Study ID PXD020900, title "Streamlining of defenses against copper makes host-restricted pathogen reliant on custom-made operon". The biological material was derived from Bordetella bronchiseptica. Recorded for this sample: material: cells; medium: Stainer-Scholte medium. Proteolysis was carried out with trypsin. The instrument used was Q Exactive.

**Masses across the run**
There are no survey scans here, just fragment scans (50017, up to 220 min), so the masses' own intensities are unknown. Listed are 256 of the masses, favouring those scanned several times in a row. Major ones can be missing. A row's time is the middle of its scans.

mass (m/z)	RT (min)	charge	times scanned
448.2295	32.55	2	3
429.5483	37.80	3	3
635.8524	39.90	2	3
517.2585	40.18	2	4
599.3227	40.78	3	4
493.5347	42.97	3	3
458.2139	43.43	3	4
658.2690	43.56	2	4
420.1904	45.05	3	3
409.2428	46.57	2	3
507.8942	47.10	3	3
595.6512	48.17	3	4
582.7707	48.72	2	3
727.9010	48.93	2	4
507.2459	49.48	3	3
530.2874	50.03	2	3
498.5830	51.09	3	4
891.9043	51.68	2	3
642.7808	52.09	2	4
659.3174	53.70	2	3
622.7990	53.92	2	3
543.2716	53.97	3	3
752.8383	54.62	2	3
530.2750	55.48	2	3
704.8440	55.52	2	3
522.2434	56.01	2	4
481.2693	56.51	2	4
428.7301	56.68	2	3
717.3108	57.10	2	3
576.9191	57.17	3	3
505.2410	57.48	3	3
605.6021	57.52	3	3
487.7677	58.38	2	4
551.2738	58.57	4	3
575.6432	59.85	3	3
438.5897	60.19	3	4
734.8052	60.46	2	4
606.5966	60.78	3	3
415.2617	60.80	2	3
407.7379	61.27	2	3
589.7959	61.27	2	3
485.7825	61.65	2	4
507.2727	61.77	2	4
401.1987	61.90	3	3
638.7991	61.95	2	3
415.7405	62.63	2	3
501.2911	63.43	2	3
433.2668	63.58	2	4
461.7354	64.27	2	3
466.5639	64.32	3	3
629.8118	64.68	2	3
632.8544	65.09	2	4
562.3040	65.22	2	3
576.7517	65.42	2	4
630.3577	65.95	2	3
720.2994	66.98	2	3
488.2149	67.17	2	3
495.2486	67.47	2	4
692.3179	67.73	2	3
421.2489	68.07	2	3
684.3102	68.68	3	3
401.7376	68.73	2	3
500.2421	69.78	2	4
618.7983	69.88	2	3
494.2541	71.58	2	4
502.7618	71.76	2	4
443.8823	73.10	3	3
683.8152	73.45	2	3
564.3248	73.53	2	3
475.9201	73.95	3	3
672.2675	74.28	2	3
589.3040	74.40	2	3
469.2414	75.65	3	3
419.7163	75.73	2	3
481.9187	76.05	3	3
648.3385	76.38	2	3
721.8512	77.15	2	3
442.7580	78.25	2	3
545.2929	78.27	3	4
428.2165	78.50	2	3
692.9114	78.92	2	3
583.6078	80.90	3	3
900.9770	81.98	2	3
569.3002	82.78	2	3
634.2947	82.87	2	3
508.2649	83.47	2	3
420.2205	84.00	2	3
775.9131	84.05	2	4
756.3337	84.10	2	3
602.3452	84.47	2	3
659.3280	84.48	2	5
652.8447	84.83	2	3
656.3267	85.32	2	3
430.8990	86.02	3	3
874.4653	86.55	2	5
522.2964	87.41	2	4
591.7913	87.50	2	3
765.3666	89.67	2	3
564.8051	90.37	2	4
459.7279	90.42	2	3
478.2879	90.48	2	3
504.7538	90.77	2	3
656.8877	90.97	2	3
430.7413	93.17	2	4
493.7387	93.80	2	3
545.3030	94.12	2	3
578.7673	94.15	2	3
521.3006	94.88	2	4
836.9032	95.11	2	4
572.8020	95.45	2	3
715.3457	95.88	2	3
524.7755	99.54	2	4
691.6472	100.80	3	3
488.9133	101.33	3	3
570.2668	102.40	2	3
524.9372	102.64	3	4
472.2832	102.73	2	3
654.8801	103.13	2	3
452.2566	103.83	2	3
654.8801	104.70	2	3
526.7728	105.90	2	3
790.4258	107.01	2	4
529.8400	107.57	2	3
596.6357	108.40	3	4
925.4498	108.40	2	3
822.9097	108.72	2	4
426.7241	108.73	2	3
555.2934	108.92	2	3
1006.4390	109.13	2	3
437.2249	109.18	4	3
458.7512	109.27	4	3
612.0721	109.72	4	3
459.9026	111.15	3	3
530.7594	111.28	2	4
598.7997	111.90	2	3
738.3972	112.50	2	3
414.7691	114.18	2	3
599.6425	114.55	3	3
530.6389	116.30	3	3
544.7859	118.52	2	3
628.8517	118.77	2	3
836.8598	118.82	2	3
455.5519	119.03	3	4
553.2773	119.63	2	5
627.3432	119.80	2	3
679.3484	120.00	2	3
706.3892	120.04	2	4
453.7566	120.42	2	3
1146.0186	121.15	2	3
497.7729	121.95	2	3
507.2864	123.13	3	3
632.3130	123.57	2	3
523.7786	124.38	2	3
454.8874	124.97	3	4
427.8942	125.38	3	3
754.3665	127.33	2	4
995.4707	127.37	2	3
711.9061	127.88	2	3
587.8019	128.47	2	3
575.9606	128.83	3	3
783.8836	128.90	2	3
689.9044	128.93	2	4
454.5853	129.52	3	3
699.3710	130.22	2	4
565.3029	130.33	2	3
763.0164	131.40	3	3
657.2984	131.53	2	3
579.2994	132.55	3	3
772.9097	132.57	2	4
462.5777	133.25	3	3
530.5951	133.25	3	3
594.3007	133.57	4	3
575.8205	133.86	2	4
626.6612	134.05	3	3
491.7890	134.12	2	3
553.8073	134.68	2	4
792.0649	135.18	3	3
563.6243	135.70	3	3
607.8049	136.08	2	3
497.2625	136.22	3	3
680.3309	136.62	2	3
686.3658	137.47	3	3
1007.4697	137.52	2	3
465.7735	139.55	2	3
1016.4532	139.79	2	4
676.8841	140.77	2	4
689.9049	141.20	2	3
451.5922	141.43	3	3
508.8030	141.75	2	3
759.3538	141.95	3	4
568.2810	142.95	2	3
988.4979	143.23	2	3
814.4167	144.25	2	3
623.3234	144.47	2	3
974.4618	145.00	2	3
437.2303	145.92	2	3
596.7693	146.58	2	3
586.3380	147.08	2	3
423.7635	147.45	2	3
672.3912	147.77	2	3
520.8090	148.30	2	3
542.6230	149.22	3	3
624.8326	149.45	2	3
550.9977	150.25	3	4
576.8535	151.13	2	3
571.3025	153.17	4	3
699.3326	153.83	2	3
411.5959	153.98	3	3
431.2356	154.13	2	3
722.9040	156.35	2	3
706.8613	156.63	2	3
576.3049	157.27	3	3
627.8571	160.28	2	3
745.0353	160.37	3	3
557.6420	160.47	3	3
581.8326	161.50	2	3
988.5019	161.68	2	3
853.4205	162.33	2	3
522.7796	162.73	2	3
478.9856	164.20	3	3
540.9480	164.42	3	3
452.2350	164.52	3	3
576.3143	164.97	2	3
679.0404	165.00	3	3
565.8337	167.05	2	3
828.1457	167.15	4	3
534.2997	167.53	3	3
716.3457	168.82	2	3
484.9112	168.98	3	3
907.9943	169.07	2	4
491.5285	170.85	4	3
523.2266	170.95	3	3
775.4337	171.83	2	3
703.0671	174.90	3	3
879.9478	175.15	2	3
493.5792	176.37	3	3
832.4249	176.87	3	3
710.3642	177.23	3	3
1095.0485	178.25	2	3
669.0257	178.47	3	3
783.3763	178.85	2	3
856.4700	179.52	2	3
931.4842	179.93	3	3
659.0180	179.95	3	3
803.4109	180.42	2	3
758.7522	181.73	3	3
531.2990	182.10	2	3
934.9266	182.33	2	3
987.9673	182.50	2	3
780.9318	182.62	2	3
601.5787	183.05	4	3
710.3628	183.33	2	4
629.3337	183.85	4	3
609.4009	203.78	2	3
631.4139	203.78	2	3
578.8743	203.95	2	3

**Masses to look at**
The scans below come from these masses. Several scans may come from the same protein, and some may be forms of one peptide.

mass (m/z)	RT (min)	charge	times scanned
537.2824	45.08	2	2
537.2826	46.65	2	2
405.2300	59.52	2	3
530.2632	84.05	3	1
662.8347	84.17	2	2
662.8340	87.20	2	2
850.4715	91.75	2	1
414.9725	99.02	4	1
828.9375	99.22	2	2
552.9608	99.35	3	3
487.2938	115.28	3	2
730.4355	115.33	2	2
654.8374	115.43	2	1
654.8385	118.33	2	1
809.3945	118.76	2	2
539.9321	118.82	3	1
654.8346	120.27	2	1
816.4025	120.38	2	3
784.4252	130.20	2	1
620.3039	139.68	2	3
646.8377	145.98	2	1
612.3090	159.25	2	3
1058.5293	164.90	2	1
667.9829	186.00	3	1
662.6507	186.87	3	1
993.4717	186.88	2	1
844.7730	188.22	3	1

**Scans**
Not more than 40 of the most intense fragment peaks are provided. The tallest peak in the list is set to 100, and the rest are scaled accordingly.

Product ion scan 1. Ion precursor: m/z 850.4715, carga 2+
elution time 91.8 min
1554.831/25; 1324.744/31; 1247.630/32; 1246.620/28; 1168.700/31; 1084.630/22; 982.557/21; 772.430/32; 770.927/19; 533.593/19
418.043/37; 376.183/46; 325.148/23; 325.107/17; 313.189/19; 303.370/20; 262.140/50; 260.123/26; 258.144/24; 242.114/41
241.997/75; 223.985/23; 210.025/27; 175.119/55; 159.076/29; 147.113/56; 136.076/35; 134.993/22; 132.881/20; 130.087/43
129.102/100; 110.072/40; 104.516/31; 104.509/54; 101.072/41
What it could be:
- TGTVTGVRPITIQNDK: 0.99
Fragment matches: 129.10: y1-H2O, 147.11: y1, 262.14: y2, 376.18: y3, 130.09: y1-NH3, 101.07: Q immonium, 242.11: b3-H2O, 772.43: b8, 1324.74: b13, 159.08: b2, 260.12: b3, 258.14: int(GTV), 982.56: b10

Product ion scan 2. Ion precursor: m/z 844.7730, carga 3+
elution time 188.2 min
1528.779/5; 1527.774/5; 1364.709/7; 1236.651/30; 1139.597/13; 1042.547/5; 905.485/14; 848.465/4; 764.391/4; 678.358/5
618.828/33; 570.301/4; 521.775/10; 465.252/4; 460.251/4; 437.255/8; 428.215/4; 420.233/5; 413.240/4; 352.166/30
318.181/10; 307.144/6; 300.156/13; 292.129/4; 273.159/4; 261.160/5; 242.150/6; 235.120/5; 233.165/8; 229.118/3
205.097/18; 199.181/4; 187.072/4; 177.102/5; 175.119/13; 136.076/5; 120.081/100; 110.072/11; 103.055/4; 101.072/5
What it could be:
- FGFLLDALQYGAPPHGGIAFGLDR: 0.99
Fragment matches: 120.08: F immonium, 618.83: y12^2+, 352.17: b3, 1236.65: y12, 205.10: b2, 905.49: y9, 175.12: y1, 1139.60: y11, 300.16: int(LDA), 110.07: H immonium, 318.18: int(GFL), 521.78: y10^2+, 437.26: a4, 233.17: int(FL-CO), 1364.71: y14, 242.15: int(LQ), 101.07: Q immonium, 1042.55: y10, 1528.78: y15 iso1, 1527.77: y15, 261.16: int(FL), 136.08: Y immonium, 678.36: y6, 177.10: a2, 235.12: int(PH), 428.22: int(DALQ), 292.13: int(QY), 413.24: int(LLDA), 460.25: y4, 465.25: b4, 570.30: y11^2+, 764.39: b7, 187.07: int(DA), 848.47: y8, 229.12: int(LD)

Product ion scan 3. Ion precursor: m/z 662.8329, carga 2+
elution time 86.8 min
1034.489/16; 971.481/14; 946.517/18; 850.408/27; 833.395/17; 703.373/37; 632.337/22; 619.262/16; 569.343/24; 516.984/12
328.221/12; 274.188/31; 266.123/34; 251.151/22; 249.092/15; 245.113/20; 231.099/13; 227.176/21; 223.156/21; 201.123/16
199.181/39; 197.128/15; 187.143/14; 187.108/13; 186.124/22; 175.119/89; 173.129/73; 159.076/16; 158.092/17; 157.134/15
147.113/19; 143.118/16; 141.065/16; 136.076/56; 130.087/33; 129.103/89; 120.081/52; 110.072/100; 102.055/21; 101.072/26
What it could be:
- IITM[+15.9949]M[+15.9949]AGAESIR: 0.99
Fragment matches: 175.12: y1, 199.18: a2, 703.37: y7, 850.41: y8, 632.34: y6, 227.18: b2, 102.06: E immonium, 158.09: y1-NH3, 1034.49: y10-CH4SO, 328.22: b3

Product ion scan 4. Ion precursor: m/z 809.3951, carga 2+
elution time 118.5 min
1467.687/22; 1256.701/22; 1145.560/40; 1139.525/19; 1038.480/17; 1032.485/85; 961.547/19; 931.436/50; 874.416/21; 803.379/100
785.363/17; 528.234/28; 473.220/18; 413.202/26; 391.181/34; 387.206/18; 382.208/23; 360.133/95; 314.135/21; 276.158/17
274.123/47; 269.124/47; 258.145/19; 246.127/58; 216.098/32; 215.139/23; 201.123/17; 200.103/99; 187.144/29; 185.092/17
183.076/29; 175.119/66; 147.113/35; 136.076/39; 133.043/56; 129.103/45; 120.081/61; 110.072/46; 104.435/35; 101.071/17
What it could be:
- AQC[+57.0215]LLTGAPSEVDEK: 0.99
Fragment matches: 803.38: y7, 200.10: b2, 360.13: b3, 1032.49: y10, 246.13: int(C[+57.0215]L-CO), 133.04: C(cam) immonium, 931.44: y9, 274.12: int(C[+57.0215]L), 129.10: y1-H2O, 1145.56: y11, 147.11: y1, 391.18: y3, 183.08: b2-NH3, 187.14: int(LT-CO), 528.23: int(PSEVD), 413.20: int(PSEV), 215.14: int(LT), 314.14: int(PSE), 874.42: y8, 258.15: y2-H2O, 473.22: b4, 387.21: int(C[+57.0215]LL), 185.09: int(PS), 276.16: y2, 785.36: y7-H2O, 101.07: Q immonium

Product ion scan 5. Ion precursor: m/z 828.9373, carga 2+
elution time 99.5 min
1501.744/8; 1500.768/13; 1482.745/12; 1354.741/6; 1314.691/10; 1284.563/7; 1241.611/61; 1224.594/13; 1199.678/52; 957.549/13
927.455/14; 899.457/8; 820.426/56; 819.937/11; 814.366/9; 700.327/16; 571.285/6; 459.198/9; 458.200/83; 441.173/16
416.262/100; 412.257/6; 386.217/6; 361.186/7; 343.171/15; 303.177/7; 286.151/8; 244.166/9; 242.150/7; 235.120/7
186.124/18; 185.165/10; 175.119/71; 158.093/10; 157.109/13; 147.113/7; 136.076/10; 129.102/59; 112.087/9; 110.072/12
What it could be:
- RGEDIENLKADLQR: 0.99
Fragment matches: 416.26: y3, 458.20: b4, 175.12: y1, 1241.61: b11, 820.43: prec-NH3^2+, 1199.68: y10, 700.33: b6, 441.17: b4-NH3, 343.17: b3, 927.46: b8, 1224.59: b11-NH3, 1500.77: y13, 157.11: y1-H2O, 957.55: y8, 1482.75: b13, 819.94: prec-H2O^2+, 158.09: y1-NH3, 1314.69: y11, 814.37: b7, 112.09: R-NH3 immonium, 899.46: a8, 286.15: y2-NH3, 303.18: y2, 242.15: int(LQ), 571.29: b5

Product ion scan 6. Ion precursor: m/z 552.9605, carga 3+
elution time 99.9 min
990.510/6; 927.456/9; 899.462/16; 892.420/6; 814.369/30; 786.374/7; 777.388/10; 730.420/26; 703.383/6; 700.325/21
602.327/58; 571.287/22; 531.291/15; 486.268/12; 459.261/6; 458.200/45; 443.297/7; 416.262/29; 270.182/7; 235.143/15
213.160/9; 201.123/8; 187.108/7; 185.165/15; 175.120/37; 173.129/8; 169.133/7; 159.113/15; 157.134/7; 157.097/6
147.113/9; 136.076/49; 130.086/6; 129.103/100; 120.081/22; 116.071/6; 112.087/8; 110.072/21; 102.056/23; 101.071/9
The same neutral mass as scan 5, at another charge and at about the same time. Shared peaks include scan 5's b4, b5, b6, b7, b8, y1 and y3.
What it could be:
- RGEDIENLKADLQR: 0.99
Fragment matches: 602.33: y5, 458.20: b4, 175.12: y1, 814.37: b7, 416.26: y3, 730.42: y6, 102.06: E immonium, 571.29: b5, 700.33: b6, 899.46: a8, 531.29: y4, 101.07: Q immonium, 927.46: b8, 112.09: R-NH3 immonium, 786.37: a7

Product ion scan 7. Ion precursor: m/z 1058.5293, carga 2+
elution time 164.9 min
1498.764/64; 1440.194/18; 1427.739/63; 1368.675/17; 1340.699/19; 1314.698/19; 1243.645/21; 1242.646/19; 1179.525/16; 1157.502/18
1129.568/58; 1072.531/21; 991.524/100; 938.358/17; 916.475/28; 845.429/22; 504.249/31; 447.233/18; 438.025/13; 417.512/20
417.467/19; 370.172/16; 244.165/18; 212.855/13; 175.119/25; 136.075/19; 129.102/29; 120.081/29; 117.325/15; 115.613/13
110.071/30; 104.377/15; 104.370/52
What it could be:
- SSGVGMVAGGALGGVAGNAVGGGTGR: 0.90
Fragment matches: 1498.76: y19, 1427.74: y18, 1129.57: y14, 504.25: y6, 916.48: y11, 175.12: y1, 845.43: y10, 1243.65: y15 iso1, 1072.53: y13, 1242.65: y15, 447.23: y5, 370.17: b5-H2O

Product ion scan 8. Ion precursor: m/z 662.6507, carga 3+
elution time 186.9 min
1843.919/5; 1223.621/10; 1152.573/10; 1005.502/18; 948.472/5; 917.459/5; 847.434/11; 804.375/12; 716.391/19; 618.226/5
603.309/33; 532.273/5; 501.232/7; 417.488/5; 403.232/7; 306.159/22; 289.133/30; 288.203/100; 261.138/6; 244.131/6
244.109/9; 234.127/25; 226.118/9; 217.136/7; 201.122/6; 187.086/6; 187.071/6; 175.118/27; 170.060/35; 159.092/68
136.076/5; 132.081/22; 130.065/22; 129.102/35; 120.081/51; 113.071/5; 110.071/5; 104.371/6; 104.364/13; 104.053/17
What it could be:
- WFADDKAFGTMLAEDIR: 0.99
Fragment matches: 288.20: y2, 159.09: W immonium, 120.08: F immonium, 603.31: y5, 175.12: y1, 306.16: a2, 716.39: y6, 1005.50: y9, 104.05: M immonium, 847.43: y7, 1223.62: y11, 1152.57: y10, 403.23: y3, 187.07: int(AD), 532.27: y4, 948.47: y8

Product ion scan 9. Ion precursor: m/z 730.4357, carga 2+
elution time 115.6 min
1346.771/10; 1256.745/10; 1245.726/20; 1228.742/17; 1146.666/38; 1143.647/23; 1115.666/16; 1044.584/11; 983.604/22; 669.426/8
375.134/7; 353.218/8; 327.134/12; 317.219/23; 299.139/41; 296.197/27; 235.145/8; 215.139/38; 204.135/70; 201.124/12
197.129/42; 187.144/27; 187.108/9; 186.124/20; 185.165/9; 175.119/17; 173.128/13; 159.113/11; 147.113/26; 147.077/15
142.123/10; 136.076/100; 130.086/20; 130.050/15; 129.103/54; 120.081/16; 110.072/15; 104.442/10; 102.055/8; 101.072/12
What it could be:
- ITVYSARPGVVIGK: 0.99
Fragment matches: 136.08: Y immonium, 204.14: y2, 129.10: y1-H2O, 197.13: b2-H2O, 215.14: b2, 1146.67: y11, 187.14: a2, 296.20: b3-H2O, 147.11: y1, 317.22: y3, 1143.65: b11, 983.60: y10, 130.09: y1-NH3, 186.12: y2-H2O, 1245.73: y12, 1228.74: a12, 1115.67: a11, 173.13: int(TV-CO), 201.12: int(TV), 1044.58: b10, 1256.75: b12, 1346.77: y13, 187.11: y2-NH3, 669.43: y7, 353.22: int(PGVV)

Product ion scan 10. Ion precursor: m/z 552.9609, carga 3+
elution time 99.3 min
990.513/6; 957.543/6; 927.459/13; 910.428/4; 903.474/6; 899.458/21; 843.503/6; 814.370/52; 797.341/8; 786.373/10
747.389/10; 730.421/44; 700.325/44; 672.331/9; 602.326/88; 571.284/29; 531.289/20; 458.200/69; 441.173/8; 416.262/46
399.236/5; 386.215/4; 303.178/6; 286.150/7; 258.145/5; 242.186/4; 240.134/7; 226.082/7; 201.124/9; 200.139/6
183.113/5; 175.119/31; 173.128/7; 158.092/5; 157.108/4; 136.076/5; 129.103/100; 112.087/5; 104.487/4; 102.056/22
The same neutral mass as scan 5, in a different charge state and at about the same time. Shared peaks include scan 5's b5, b6, b7, b8, y1, y2, y3 and y8.
What it could be:
- RGEDIENLKADLQR: 0.99
Fragment matches: 602.33: y5, 458.20: b4, 814.37: b7, 416.26: y3, 700.33: b6, 730.42: y6, 175.12: y1, 571.28: b5, 102.06: E immonium, 899.46: a8, 531.29: y4, 927.46: b8, 786.37: a7, 672.33: a6, 797.34: b7-NH3, 441.17: b4-NH3, 303.18: y2, 843.50: y7, 200.14: int(KA), 957.54: y8, 158.09: y1-NH3, 399.24: y3-NH3, 112.09: R-NH3 immonium, 157.11: y1-H2O, 910.43: b8-NH3, 242.19: int(LK)

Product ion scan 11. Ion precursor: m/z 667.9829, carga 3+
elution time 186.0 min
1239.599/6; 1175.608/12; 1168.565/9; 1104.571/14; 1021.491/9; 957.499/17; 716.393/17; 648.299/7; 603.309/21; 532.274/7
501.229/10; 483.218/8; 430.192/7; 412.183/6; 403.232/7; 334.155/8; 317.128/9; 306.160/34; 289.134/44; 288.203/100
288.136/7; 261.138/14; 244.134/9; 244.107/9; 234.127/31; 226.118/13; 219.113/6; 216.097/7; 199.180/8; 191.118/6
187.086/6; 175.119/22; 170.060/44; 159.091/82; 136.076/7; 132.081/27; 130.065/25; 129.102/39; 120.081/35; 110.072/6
Relative to scan 8, this peptide measures about 16.00 Da heavier. The peaks in common include scan 8's y1, y2, y3, y4, y5 and y6. Moved by the same mass: that scan's y9 to 1021.49, y10 to 1168.57, y11 to 1239.60.
What it could be:
- WFADDKAFGTM[+15.9949]LAEDIR: 0.99
Fragment matches: 288.20: y2, 159.09: W immonium, 120.08: F immonium, 306.16: a2, 175.12: y1, 603.31: y5, 957.50: y9-CH4SO, 716.39: y6, 1104.57: y10-CH4SO, 1175.61: y11-CH4SO, 1168.57: y10, 1021.49: y9, 334.16: b2, 532.27: y4, 403.23: y3, 430.19: int(ADDK), 1239.60: y11, 219.11: int(FA), 191.12: int(FA-CO)

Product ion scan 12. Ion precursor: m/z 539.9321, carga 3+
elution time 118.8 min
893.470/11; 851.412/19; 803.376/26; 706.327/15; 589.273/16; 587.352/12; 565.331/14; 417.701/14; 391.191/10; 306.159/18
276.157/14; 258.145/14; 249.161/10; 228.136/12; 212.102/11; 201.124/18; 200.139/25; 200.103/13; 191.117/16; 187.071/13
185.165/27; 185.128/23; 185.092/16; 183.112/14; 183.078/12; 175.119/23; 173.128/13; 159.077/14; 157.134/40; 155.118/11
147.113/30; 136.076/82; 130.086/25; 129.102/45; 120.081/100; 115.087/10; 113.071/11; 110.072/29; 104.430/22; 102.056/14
The same neutral mass as scan 4, in a different charge state and at about the same time. Shared peaks include that scan's b2, y1, y2 and y7.
What it could be:
- AQC[+57.0215]LLTGAPSEVDEK: 0.90
Fragment matches: 129.10: y1-H2O, 147.11: y1, 803.38: y7, 130.09: y1-NH3, 706.33: y6, 102.06: E immonium, 276.16: y2, 258.15: y2-H2O, 200.10: b2, 183.08: b2-NH3

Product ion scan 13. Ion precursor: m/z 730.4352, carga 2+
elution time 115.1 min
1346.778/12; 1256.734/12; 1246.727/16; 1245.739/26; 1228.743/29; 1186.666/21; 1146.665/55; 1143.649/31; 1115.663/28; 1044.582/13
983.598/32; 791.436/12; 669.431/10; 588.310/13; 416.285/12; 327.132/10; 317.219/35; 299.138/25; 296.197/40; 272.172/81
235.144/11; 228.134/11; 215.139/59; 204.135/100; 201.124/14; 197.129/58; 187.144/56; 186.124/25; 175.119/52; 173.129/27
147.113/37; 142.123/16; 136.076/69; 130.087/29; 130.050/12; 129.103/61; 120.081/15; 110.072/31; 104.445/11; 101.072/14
Same precursor as scan 9. The peaks in common include that scan's y1, y2, y3, y7, y10, y11, y12 and y13.
What it could be:
- ITVYSARPGVVIGK: 0.99
Fragment matches: 204.14: y2, 136.08: Y immonium, 129.10: y1-H2O, 215.14: b2, 197.13: b2-H2O, 187.14: a2, 1146.67: y11, 296.20: b3-H2O, 147.11: y1, 317.22: y3, 983.60: y10, 1143.65: b11, 130.09: y1-NH3, 1228.74: a12, 1115.66: a11, 173.13: int(TV-CO), 1245.74: y12, 186.12: y2-H2O, 201.12: int(TV), 1044.58: b10, 1256.73: b12, 1346.78: y13, 791.44: b7, 416.29: y4, 669.43: y7

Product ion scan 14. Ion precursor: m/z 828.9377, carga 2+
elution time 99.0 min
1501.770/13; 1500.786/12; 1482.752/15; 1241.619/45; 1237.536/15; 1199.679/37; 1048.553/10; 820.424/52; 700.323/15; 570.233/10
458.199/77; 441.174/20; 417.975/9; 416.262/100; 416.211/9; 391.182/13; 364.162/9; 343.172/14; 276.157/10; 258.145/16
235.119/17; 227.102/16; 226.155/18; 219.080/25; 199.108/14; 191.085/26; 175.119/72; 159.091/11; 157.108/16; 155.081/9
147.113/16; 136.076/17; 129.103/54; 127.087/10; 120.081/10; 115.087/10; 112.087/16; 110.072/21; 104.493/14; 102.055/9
The same neutral mass as scan 10, in a different charge state and at about the same time. The peaks in common include scan 10's b4, b6, y1 and y3.
What it could be:
- RGEDIENLKADLQR: 0.90
Fragment matches: 416.26: y3, 458.20: b4, 175.12: y1, 820.42: prec-NH3^2+, 1241.62: b11, 1199.68: y10, 441.17: b4-NH3, 112.09: R-NH3 immonium, 157.11: y1-H2O, 1482.75: b13, 700.32: b6, 343.17: b3, 1500.79: y13, 102.06: E immonium

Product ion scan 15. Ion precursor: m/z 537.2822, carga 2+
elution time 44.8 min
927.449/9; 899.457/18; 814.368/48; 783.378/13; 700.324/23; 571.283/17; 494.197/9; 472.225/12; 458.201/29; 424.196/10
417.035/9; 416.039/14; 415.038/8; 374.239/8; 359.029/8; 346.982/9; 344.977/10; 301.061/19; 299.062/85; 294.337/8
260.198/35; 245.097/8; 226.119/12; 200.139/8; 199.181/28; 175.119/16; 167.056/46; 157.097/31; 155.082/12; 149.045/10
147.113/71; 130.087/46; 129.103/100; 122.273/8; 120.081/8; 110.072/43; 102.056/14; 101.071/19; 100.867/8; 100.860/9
Compared with scan 6, the neutral mass is about 583.31 Da lighter. The peaks in common include that scan's b4, b5, b6, b7 and b8. Moved by the same mass: that scan's y6 to 147.11 (y1 here).
What it could be:
- RGEDIENLK: 0.99
Fragment matches: 129.10: y1-H2O, 147.11: y1, 814.37: b7, 130.09: y1-NH3, 260.20: y2, 458.20: b4, 700.32: b6, 899.46: y8-H2O, 571.28: b5, 102.06: E immonium, 927.45: b8, 374.24: y3

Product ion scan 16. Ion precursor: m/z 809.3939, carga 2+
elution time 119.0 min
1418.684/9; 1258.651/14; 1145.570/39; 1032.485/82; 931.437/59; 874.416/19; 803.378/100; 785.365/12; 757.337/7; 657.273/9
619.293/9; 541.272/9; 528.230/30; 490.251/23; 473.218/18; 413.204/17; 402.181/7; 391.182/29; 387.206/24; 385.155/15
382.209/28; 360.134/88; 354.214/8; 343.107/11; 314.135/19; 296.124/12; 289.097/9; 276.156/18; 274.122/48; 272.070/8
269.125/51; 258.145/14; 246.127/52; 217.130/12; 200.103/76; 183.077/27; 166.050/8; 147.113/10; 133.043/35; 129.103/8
The same neutral mass as scan 12, at another charge and at about the same time. The peaks in common include that scan's b2, y1, y2 and y7.
What it could be:
- AQC[+57.0215]LLTGAPSEVDEK: 0.99
Fragment matches: 803.38: y7, 360.13: b3, 1032.49: y10, 200.10: b2, 931.44: y9, 246.13: int(C[+57.0215]L-CO), 274.12: int(C[+57.0215]L), 1145.57: y11, 133.04: C(cam) immonium, 528.23: int(PSEVD), 391.18: y3, 183.08: b2-NH3, 387.21: int(C[+57.0215]LL), 490.25: y4, 314.14: int(PSE), 874.42: y8, 276.16: y2, 473.22: b4, 413.20: int(PSEV), 258.15: y2-H2O, 1258.65: y12, 785.37: y7-H2O, 296.12: int(PSE-H2O), 343.11: b3-NH3, 147.11: y1, 289.10: int(QC[+57.0215]), 1418.68: y13, 657.27: int(PSEVDE), 619.29: y5, 129.10: y1-H2O, 402.18: int(QC[+57.0215]L)

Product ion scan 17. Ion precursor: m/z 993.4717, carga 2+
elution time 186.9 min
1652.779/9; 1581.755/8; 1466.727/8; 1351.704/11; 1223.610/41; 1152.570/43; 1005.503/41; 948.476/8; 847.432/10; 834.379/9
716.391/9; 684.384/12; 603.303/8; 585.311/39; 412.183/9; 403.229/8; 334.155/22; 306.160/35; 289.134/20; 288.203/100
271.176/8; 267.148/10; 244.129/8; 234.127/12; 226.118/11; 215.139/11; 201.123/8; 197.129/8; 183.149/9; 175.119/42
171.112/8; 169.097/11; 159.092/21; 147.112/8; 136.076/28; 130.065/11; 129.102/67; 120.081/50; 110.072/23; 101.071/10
The same neutral mass as scan 8, in a different charge state and at about the same time. Recurring here: scan 8's y3, y5, y6, y7, y8, y9, y10 and y11.
What it could be:
- WFADDKAFGTMLAEDIR: 0.99
Fragment matches: 288.20: y2, 120.08: F immonium, 1152.57: y10, 175.12: y1, 1005.50: y9, 1223.61: y11, 306.16: a2, 334.16: b2, 159.09: W immonium, 1351.70: y12, 847.43: y7, 834.38: b7, 716.39: y6, 1652.78: y15, 1466.73: y13, 948.48: y8, 244.13: int(DK), 271.18: y2-NH3, 1581.76: y14, 403.23: y3, 603.30: y5

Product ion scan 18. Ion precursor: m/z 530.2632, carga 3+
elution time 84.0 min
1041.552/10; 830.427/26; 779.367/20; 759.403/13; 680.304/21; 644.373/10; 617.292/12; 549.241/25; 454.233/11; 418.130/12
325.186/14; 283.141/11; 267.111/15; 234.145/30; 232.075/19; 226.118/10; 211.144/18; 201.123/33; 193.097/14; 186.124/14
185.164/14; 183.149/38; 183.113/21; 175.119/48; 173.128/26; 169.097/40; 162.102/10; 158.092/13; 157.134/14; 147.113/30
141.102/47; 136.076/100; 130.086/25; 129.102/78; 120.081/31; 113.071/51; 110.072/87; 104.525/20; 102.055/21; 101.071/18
What it could be: none found

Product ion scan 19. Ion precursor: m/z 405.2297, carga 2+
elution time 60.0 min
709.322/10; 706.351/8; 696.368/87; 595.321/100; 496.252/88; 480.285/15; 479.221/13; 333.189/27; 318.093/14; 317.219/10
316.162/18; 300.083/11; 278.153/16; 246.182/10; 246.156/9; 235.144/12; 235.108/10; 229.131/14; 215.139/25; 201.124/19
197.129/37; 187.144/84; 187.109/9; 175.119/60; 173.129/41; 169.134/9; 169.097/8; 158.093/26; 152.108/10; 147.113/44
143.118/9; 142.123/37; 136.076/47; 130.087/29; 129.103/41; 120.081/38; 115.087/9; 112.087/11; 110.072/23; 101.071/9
Relative to scan 13, this peptide measures about 650.41 Da lighter. The peaks in common include that scan's b2. Moved by the same mass: scan 13's y10 to 333.19 (y3 here), y11 to 496.25 (y4 here), y12 to 595.32 (y5 here), y13 to 696.37 (y6 here).
What it could be:
- ITVYSAR: 0.99
Fragment matches: 595.32: y5, 496.25: y4, 696.37: y6, 187.14: a2, 175.12: y1, 136.08: Y immonium, 173.13: int(TV-CO), 197.13: b2-H2O, 333.19: y3, 158.09: y1-NH3, 215.14: b2, 201.12: int(TV), 316.16: y3-NH3, 229.13: y2-NH3, 479.22: y4-NH3, 112.09: R-NH3 immonium, 246.16: y2

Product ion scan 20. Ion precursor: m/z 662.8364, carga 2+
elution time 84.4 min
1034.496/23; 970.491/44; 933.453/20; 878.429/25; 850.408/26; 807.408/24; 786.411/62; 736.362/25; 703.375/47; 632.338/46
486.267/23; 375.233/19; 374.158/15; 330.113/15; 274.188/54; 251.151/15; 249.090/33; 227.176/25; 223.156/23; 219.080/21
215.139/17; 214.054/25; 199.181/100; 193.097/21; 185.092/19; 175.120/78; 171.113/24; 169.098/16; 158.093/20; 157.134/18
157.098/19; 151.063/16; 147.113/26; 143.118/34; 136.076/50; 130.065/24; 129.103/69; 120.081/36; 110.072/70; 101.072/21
The same precursor as scan 3, but 2 min earlier. Shared peaks include scan 3's b2, y1, y6, y7 and y8.
What it could be:
- IITM[+15.9949]M[+15.9949]AGAESIR: 0.99
Fragment matches: 199.18: a2, 175.12: y1, 786.41: y8-CH4SO, 703.38: y7, 632.34: y6, 850.41: y8, 227.18: b2, 1034.50: y10-CH4SO, 486.27: y4-H2O, 933.45: y9-CH4SO, 158.09: y1-NH3, 375.23: y3

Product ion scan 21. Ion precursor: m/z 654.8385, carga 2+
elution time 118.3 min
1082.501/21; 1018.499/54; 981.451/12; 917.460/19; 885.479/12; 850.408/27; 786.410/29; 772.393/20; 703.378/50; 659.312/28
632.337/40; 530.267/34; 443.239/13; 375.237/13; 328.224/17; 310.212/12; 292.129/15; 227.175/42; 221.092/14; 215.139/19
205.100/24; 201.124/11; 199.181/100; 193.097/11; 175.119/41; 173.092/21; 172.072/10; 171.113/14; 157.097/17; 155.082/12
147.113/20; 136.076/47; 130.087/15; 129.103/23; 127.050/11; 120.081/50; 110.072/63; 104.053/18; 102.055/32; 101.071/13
Compared with scan 3, this peptide measures about 15.99 Da lighter. The peaks in common include that scan's b2, b3, y1, y6, y7 and y8.
What it could be:
- IITMM[+15.9949]AGAESIR: 0.98
Fragment matches: 199.18: a2, 1018.50: y10-CH4SO, 703.38: y7, 227.18: b2, 175.12: y1, 632.34: y6, 102.06: E immonium, 786.41: y8-CH4SO, 850.41: y8, 1082.50: y10, 104.05: M immonium, 328.22: b3, 375.24: y3, 310.21: b3-H2O, 981.45: y9

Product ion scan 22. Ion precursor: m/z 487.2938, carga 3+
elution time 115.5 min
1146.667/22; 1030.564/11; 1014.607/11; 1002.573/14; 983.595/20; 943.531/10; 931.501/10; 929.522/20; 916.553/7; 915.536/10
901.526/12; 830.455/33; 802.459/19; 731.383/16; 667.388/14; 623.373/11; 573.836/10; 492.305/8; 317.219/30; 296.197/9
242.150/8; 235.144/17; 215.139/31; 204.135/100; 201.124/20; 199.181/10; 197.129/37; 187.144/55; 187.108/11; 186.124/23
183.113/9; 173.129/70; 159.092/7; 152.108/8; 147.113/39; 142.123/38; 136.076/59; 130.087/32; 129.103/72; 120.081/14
Same neutral mass as scan 9, in a different charge state and at about the same time. Recurring here: that scan's b2, y1, y2, y3, y10 and y11.
What it could be:
- ITVYSARPGVVIGK: 0.90
Fragment matches: 204.14: y2, 129.10: y1-H2O, 173.13: int(TV-CO), 136.08: Y immonium, 187.14: a2, 147.11: y1, 197.13: b2-H2O, 130.09: y1-NH3, 215.14: b2, 317.22: y3, 186.12: y2-H2O, 1146.67: y11, 201.12: int(TV), 983.60: y10, 623.37: y12^2+, 187.11: y2-NH3, 573.84: y11^2+, 296.20: b3-H2O, 183.11: int(TV-H2O), 492.31: y10^2+

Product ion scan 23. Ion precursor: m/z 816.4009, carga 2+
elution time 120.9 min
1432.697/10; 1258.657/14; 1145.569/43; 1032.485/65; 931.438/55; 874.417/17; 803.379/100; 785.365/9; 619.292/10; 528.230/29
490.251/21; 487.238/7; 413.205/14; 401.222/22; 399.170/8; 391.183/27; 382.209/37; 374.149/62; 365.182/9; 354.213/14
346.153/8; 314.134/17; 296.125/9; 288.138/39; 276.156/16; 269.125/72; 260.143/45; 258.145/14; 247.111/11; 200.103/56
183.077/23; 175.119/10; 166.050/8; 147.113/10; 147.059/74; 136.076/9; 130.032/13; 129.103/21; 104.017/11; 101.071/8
Compared with scan 4, this peptide measures about 14.01 Da heavier. Shared peaks include scan 4's y1, y2, y3, y7, y8, y9, y10 and y11. Shifted by that mass: that scan's b3 to 374.15, b4 to 487.24.
What it could be:
- AQC[+71.0371]LLTGAPSEVDEK: 0.90
Fragment matches: 803.38: y7, 1032.49: y10, 374.15: b3, 200.10: b2, 931.44: y9, 260.14: int(C[+71.0371]L-CO), 1145.57: y11, 288.14: int(C[+71.0371]L), 528.23: int(PSEVD), 391.18: y3, 183.08: b2-NH3, 401.22: int(C[+71.0371]LL), 129.10: y1-H2O, 490.25: y4, 314.13: int(PSE), 874.42: y8, 276.16: y2, 258.15: y2-H2O, 413.21: int(PSEV), 1258.66: y12, 147.11: y1, 1432.70: y13, 619.29: y5, 785.37: y7-H2O, 296.13: int(PSE-H2O), 101.07: Q immonium, 346.15: a3, 487.24: b4

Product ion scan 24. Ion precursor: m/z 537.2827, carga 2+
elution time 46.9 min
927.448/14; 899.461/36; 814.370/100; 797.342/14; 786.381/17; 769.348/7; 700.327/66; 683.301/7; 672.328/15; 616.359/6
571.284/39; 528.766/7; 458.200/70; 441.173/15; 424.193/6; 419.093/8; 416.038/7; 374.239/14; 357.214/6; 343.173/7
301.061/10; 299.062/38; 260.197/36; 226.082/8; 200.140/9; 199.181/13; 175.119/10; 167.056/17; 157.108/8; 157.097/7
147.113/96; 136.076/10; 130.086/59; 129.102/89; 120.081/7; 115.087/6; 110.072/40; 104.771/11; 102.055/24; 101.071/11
Same precursor as scan 15, but 2 min later. Recurring here: scan 15's b4, b5, b6, b7, b8, y1, y2 and y3.
What it could be:
- RGEDIENLK: 0.99
Fragment matches: 814.37: b7, 147.11: y1, 129.10: y1-H2O, 458.20: b4, 700.33: b6, 130.09: y1-NH3, 571.28: b5, 260.20: y2, 899.46: a8, 102.06: E immonium, 672.33: a6, 441.17: b4-NH3, 927.45: b8, 374.24: y3, 797.34: b7-NH3, 683.30: b6-NH3, 528.77: prec-NH3^2+, 343.17: b3, 357.21: y3-NH3

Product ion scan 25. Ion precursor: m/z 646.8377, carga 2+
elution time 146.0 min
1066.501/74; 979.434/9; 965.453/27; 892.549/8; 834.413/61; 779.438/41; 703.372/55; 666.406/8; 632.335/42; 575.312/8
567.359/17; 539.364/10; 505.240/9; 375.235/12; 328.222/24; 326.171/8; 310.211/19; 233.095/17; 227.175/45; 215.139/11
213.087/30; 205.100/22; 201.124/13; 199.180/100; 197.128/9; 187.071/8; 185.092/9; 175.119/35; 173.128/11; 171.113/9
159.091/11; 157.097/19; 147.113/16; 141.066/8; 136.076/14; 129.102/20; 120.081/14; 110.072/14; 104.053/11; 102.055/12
Compared with scan 21, the neutral mass is about 16.00 Da lighter. The peaks in common include scan 21's b2, b3, y1, y3, y6 and y7. Shifted by that mass: that scan's y8 to 834.41, y9 to 965.45, y10 to 1066.50.
What it could be:
- IITMMAGAESIR: 0.99
Fragment matches: 199.18: a2, 1066.50: y10, 834.41: y8, 703.37: y7, 227.18: b2, 632.34: y6, 175.12: y1, 965.45: y9, 328.22: b3, 205.10: int(TM-CO), 310.21: b3-H2O, 233.10: int(TM), 201.12: int(SI), 375.24: y3, 102.06: E immonium, 215.14: int(IT), 173.13: int(SI-CO), 104.05: M immonium, 197.13: int(IT-H2O), 575.31: y5

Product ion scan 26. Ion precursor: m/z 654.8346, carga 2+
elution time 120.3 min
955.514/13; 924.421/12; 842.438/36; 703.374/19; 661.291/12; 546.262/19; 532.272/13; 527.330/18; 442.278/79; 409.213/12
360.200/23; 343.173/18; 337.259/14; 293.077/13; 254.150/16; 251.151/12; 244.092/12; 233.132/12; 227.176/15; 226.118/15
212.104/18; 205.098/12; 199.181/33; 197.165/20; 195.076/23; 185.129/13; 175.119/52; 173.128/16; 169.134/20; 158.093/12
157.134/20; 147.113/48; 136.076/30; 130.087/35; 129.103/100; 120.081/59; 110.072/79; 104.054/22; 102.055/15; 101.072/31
The same precursor as scan 21, but 2 min later. A modification may sit on another residue here, which would move the fragments between the two sites. The peaks in common include that scan's b2, y1 and y7.
What it could be:
- IITM[+15.9949]MAGAESIR: 0.50
- IITMM[+15.9949]AGAESIR: 0.40
The fragments leave the site open.
Fragment matches, assuming the first: 175.12: y1, 199.18: a2, 104.05: M immonium, 703.37: y7, 102.06: E immonium, 227.18: b2, 158.09: y1-NH3

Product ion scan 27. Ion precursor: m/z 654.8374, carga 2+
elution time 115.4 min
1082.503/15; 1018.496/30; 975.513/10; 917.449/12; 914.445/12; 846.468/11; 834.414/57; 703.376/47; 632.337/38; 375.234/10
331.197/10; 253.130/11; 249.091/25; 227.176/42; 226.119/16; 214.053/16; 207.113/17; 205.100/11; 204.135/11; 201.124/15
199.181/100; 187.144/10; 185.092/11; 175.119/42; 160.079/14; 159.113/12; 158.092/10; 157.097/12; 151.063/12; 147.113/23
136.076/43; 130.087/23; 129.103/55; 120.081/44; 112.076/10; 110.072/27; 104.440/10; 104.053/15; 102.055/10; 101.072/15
The same precursor as scan 21, but 3 min earlier. A modification may sit on another residue here, which would move the fragments between the two sites. Recurring here: scan 21's b2, y1, y3, y6, y7 and y10.
What it could be:
- IITM[+15.9949]MAGAESIR: 0.99
Fragment matches: 199.18: a2, 834.41: y8, 703.38: y7, 175.12: y1, 227.18: b2, 632.34: y6, 1018.50: y10-CH4SO, 249.09: int(TM[+15.9949]), 201.12: int(SI), 1082.50: y10, 104.05: M immonium, 917.45: y9-CH4SO, 375.23: y3, 158.09: y1-NH3, 102.06: E immonium

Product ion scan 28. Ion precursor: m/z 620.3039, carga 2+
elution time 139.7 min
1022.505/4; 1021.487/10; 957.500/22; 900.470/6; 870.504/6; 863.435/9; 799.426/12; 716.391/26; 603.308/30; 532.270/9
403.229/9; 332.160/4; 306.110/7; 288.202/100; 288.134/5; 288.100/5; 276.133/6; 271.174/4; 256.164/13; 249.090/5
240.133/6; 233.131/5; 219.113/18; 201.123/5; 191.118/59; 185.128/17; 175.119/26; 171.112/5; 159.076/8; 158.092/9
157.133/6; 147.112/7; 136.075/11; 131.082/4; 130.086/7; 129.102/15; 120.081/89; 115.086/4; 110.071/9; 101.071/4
Relative to scan 11, this peptide measures about 762.33 Da lighter. The peaks in common include that scan's y1, y2, y3, y4, y5, y6 and y9.
What it could be:
- AFGTM[+15.9949]LAEDIR: 0.99
Fragment matches: 288.20: y2, 120.08: F immonium, 191.12: a2, 603.31: y5, 716.39: y6, 175.12: y1, 957.50: y9-CH4SO, 219.11: b2, 185.13: int(LA), 799.43: y7-CH4SO, 1021.49: y9, 532.27: y4, 863.44: y7, 403.23: y3, 158.09: y1-NH3, 159.08: int(GT), 306.11: int(GTM[+15.9949]), 900.47: y8-CH4SO, 276.13: b3, 157.13: int(LA-CO), 249.09: int(TM[+15.9949]), 288.10: int(GTM[+15.9949]-H2O), 131.08: int(GT-CO), 271.17: y2-NH3, 332.16: int(M[+15.9949]LA)

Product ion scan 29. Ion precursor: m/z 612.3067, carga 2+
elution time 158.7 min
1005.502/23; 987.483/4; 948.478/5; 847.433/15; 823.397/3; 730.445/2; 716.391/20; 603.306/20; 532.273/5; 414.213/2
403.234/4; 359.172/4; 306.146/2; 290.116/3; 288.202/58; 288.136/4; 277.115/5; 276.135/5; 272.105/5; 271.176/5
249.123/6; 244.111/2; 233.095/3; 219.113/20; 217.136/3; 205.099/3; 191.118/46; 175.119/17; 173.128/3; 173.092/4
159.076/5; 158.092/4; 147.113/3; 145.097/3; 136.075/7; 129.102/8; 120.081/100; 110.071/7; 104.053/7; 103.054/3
Relative to scan 28, the neutral mass is about 15.99 Da lighter. The peaks in common include scan 28's b2, b3, y1, y2, y3, y4, y5 and y6. Moved by the same mass: that scan's y7 to 847.43, y9 to 1005.50.
What it could be:
- AFGTMLAEDIR: 0.99
Fragment matches: 120.08: F immonium, 288.20: y2, 191.12: a2, 1005.50: y9, 219.11: b2, 603.31: y5, 716.39: y6, 175.12: y1, 847.43: y7, 104.05: M immonium, 276.14: b3, 159.08: int(GT), 272.11: int(GTM-H2O), 532.27: y4, 271.18: y2-NH3, 948.48: y8, 987.48: y9-H2O, 158.09: y1-NH3, 288.14: int(FGT-H2O), 359.17: b4-H2O, 403.23: y3, 205.10: int(FG), 290.12: int(GTM), 233.10: int(TM), 306.15: int(FGT)

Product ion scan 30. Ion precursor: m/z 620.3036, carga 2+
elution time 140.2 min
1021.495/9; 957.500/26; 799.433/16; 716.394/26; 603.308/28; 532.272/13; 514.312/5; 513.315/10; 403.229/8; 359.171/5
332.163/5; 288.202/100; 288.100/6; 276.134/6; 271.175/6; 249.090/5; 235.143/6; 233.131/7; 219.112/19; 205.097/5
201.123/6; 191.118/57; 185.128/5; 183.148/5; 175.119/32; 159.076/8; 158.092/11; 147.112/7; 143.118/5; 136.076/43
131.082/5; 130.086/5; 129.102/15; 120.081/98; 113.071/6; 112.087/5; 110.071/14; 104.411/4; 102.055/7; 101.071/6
The same precursor as scan 28. Recurring here: that scan's b3, y1, y2, y3, y4, y5, y6 and y9.
What it could be:
- AFGTM[+15.9949]LAEDIR: 0.99
Fragment matches: 288.20: y2, 120.08: F immonium, 191.12: a2, 175.12: y1, 603.31: y5, 716.39: y6, 957.50: y9-CH4SO, 219.11: b2, 799.43: y7-CH4SO, 532.27: y4, 158.09: y1-NH3, 1021.50: y9, 159.08: int(GT), 403.23: y3, 102.06: E immonium, 276.13: b3, 271.18: y2-NH3, 205.10: int(FG), 131.08: int(GT-CO), 112.09: R-NH3 immonium, 249.09: int(TM[+15.9949]), 185.13: int(LA), 332.16: int(M[+15.9949]LA), 359.17: b4-H2O

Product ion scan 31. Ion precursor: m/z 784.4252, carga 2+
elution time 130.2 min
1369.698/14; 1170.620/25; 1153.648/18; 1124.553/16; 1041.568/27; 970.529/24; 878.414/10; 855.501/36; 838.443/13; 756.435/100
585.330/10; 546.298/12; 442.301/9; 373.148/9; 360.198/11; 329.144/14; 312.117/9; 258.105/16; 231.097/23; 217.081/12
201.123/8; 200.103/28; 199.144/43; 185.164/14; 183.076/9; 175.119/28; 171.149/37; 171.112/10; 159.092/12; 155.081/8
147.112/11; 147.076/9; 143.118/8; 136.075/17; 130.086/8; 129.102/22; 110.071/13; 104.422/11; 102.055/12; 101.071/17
What it could be:
- VVAQEADVPISVGQR: 0.99
Fragment matches: 756.44: y7, 199.14: b2, 171.15: a2, 855.50: y8, 175.12: y1, 200.10: int(AQ), 1041.57: y10, 1170.62: y11, 970.53: y9, 101.07: Q immonium, 329.14: int(AQE), 1369.70: y13, 102.06: E immonium, 546.30: y5, 360.20: y3, 171.11: int(VA), 201.12: int(IS), 143.12: int(VA-CO)

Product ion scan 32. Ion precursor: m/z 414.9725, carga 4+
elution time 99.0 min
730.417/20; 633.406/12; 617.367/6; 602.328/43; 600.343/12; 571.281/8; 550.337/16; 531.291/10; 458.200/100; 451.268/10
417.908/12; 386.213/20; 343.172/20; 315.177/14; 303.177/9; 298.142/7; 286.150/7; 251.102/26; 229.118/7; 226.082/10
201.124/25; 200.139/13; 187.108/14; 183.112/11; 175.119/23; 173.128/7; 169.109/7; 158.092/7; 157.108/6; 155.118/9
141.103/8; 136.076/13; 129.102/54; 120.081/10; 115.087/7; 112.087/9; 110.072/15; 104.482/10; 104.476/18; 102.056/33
Same neutral mass as scan 10, in a different charge state and at about the same time. Shared peaks include that scan's b4, b5, y1, y2, y4, y5 and y6.
What it could be:
- RGEDIENLKADLQR: 0.99
Fragment matches: 458.20: b4, 602.33: y5, 102.06: E immonium, 201.12: int(DI-CO), 175.12: y1, 343.17: b3, 730.42: y6, 315.18: a3, 200.14: int(KA), 600.34: y10^2+, 531.29: y4, 303.18: y2, 112.09: R-NH3 immonium, 571.28: b5, 158.09: y1-NH3, 229.12: int(DI), 286.15: b5^2+, 157.11: y1-H2O

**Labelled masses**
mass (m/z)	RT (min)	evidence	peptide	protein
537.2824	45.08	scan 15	RGEDIENLK	rpsC
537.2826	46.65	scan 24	RGEDIENLK	rpsC
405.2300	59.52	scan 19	ITVYSAR	rpsC
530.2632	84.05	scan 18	unlabelled	-
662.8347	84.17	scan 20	IITM[+15.9949]M[+15.9949]AGAESIR	aspS
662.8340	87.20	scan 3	IITM[+15.9949]M[+15.9949]AGAESIR	aspS
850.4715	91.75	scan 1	TGTVTGVRPITIQNDK	Outer membrane lipoprotein pcp (A0ABR4RHW6)
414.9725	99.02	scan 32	RGEDIENLKADLQR	rpsC
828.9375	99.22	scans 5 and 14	RGEDIENLKADLQR	rpsC
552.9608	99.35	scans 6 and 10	RGEDIENLKADLQR	rpsC
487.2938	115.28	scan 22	ITVYSARPGVVIGK	rpsC
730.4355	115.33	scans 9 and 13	ITVYSARPGVVIGK	rpsC
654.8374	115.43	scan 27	IITM[+15.9949]MAGAESIR	aspS
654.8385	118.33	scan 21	IITMM[+15.9949]AGAESIR	aspS
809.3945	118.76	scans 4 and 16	AQC[+57.0215]LLTGAPSEVDEK	aspS
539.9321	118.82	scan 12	AQC[+57.0215]LLTGAPSEVDEK	aspS
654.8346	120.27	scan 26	IITM[+15.9949]MAGAESIR (site uncertain)	aspS
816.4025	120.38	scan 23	AQC[+71.0371]LLTGAPSEVDEK	aspS
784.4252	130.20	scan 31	VVAQEADVPISVGQR	Outer membrane lipoprotein pcp (A0ABR4RHW6)
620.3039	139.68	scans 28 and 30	AFGTM[+15.9949]LAEDIR	rpsC
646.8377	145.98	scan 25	IITMMAGAESIR	aspS
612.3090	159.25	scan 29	AFGTMLAEDIR	rpsC
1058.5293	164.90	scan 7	SSGVGMVAGGALGGVAGNAVGGGTGR	Outer membrane lipoprotein pcp (A0ABR4RHW6)
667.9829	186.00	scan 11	WFADDKAFGTM[+15.9949]LAEDIR	rpsC
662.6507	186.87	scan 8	WFADDKAFGTMLAEDIR	rpsC
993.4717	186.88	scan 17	WFADDKAFGTMLAEDIR	rpsC
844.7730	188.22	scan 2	FGFLLDALQYGAPPHGGIAFGLDR	aspS

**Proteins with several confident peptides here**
- Scans 1, 7 and 31: 3 peptides of Outer membrane lipoprotein pcp (L490_4208, A0ABR4RHW6). These scans cover residues 56-97 and 138-152 of its 167 residues.
- Scans 2, 3, 4, 12, 16, 20, 21, 23, 25, 26 and 27: 3 peptides of Aspartate--tRNA(Asp/Asn) ligase (aspS, Q7WR42). These scans cover residues 521-556 and 567-581 of its 596 residues.
- Scans 5, 6, 8, 9, 10, 11, 13, 14, 15, 17, 19, 22, 24, 28, 29, 30 and 32: 6 peptides of Small ribosomal subunit protein uS3 (rpsC, Q7WRB9). These scans cover residues 22-38 and 66-93 of its 263 residues.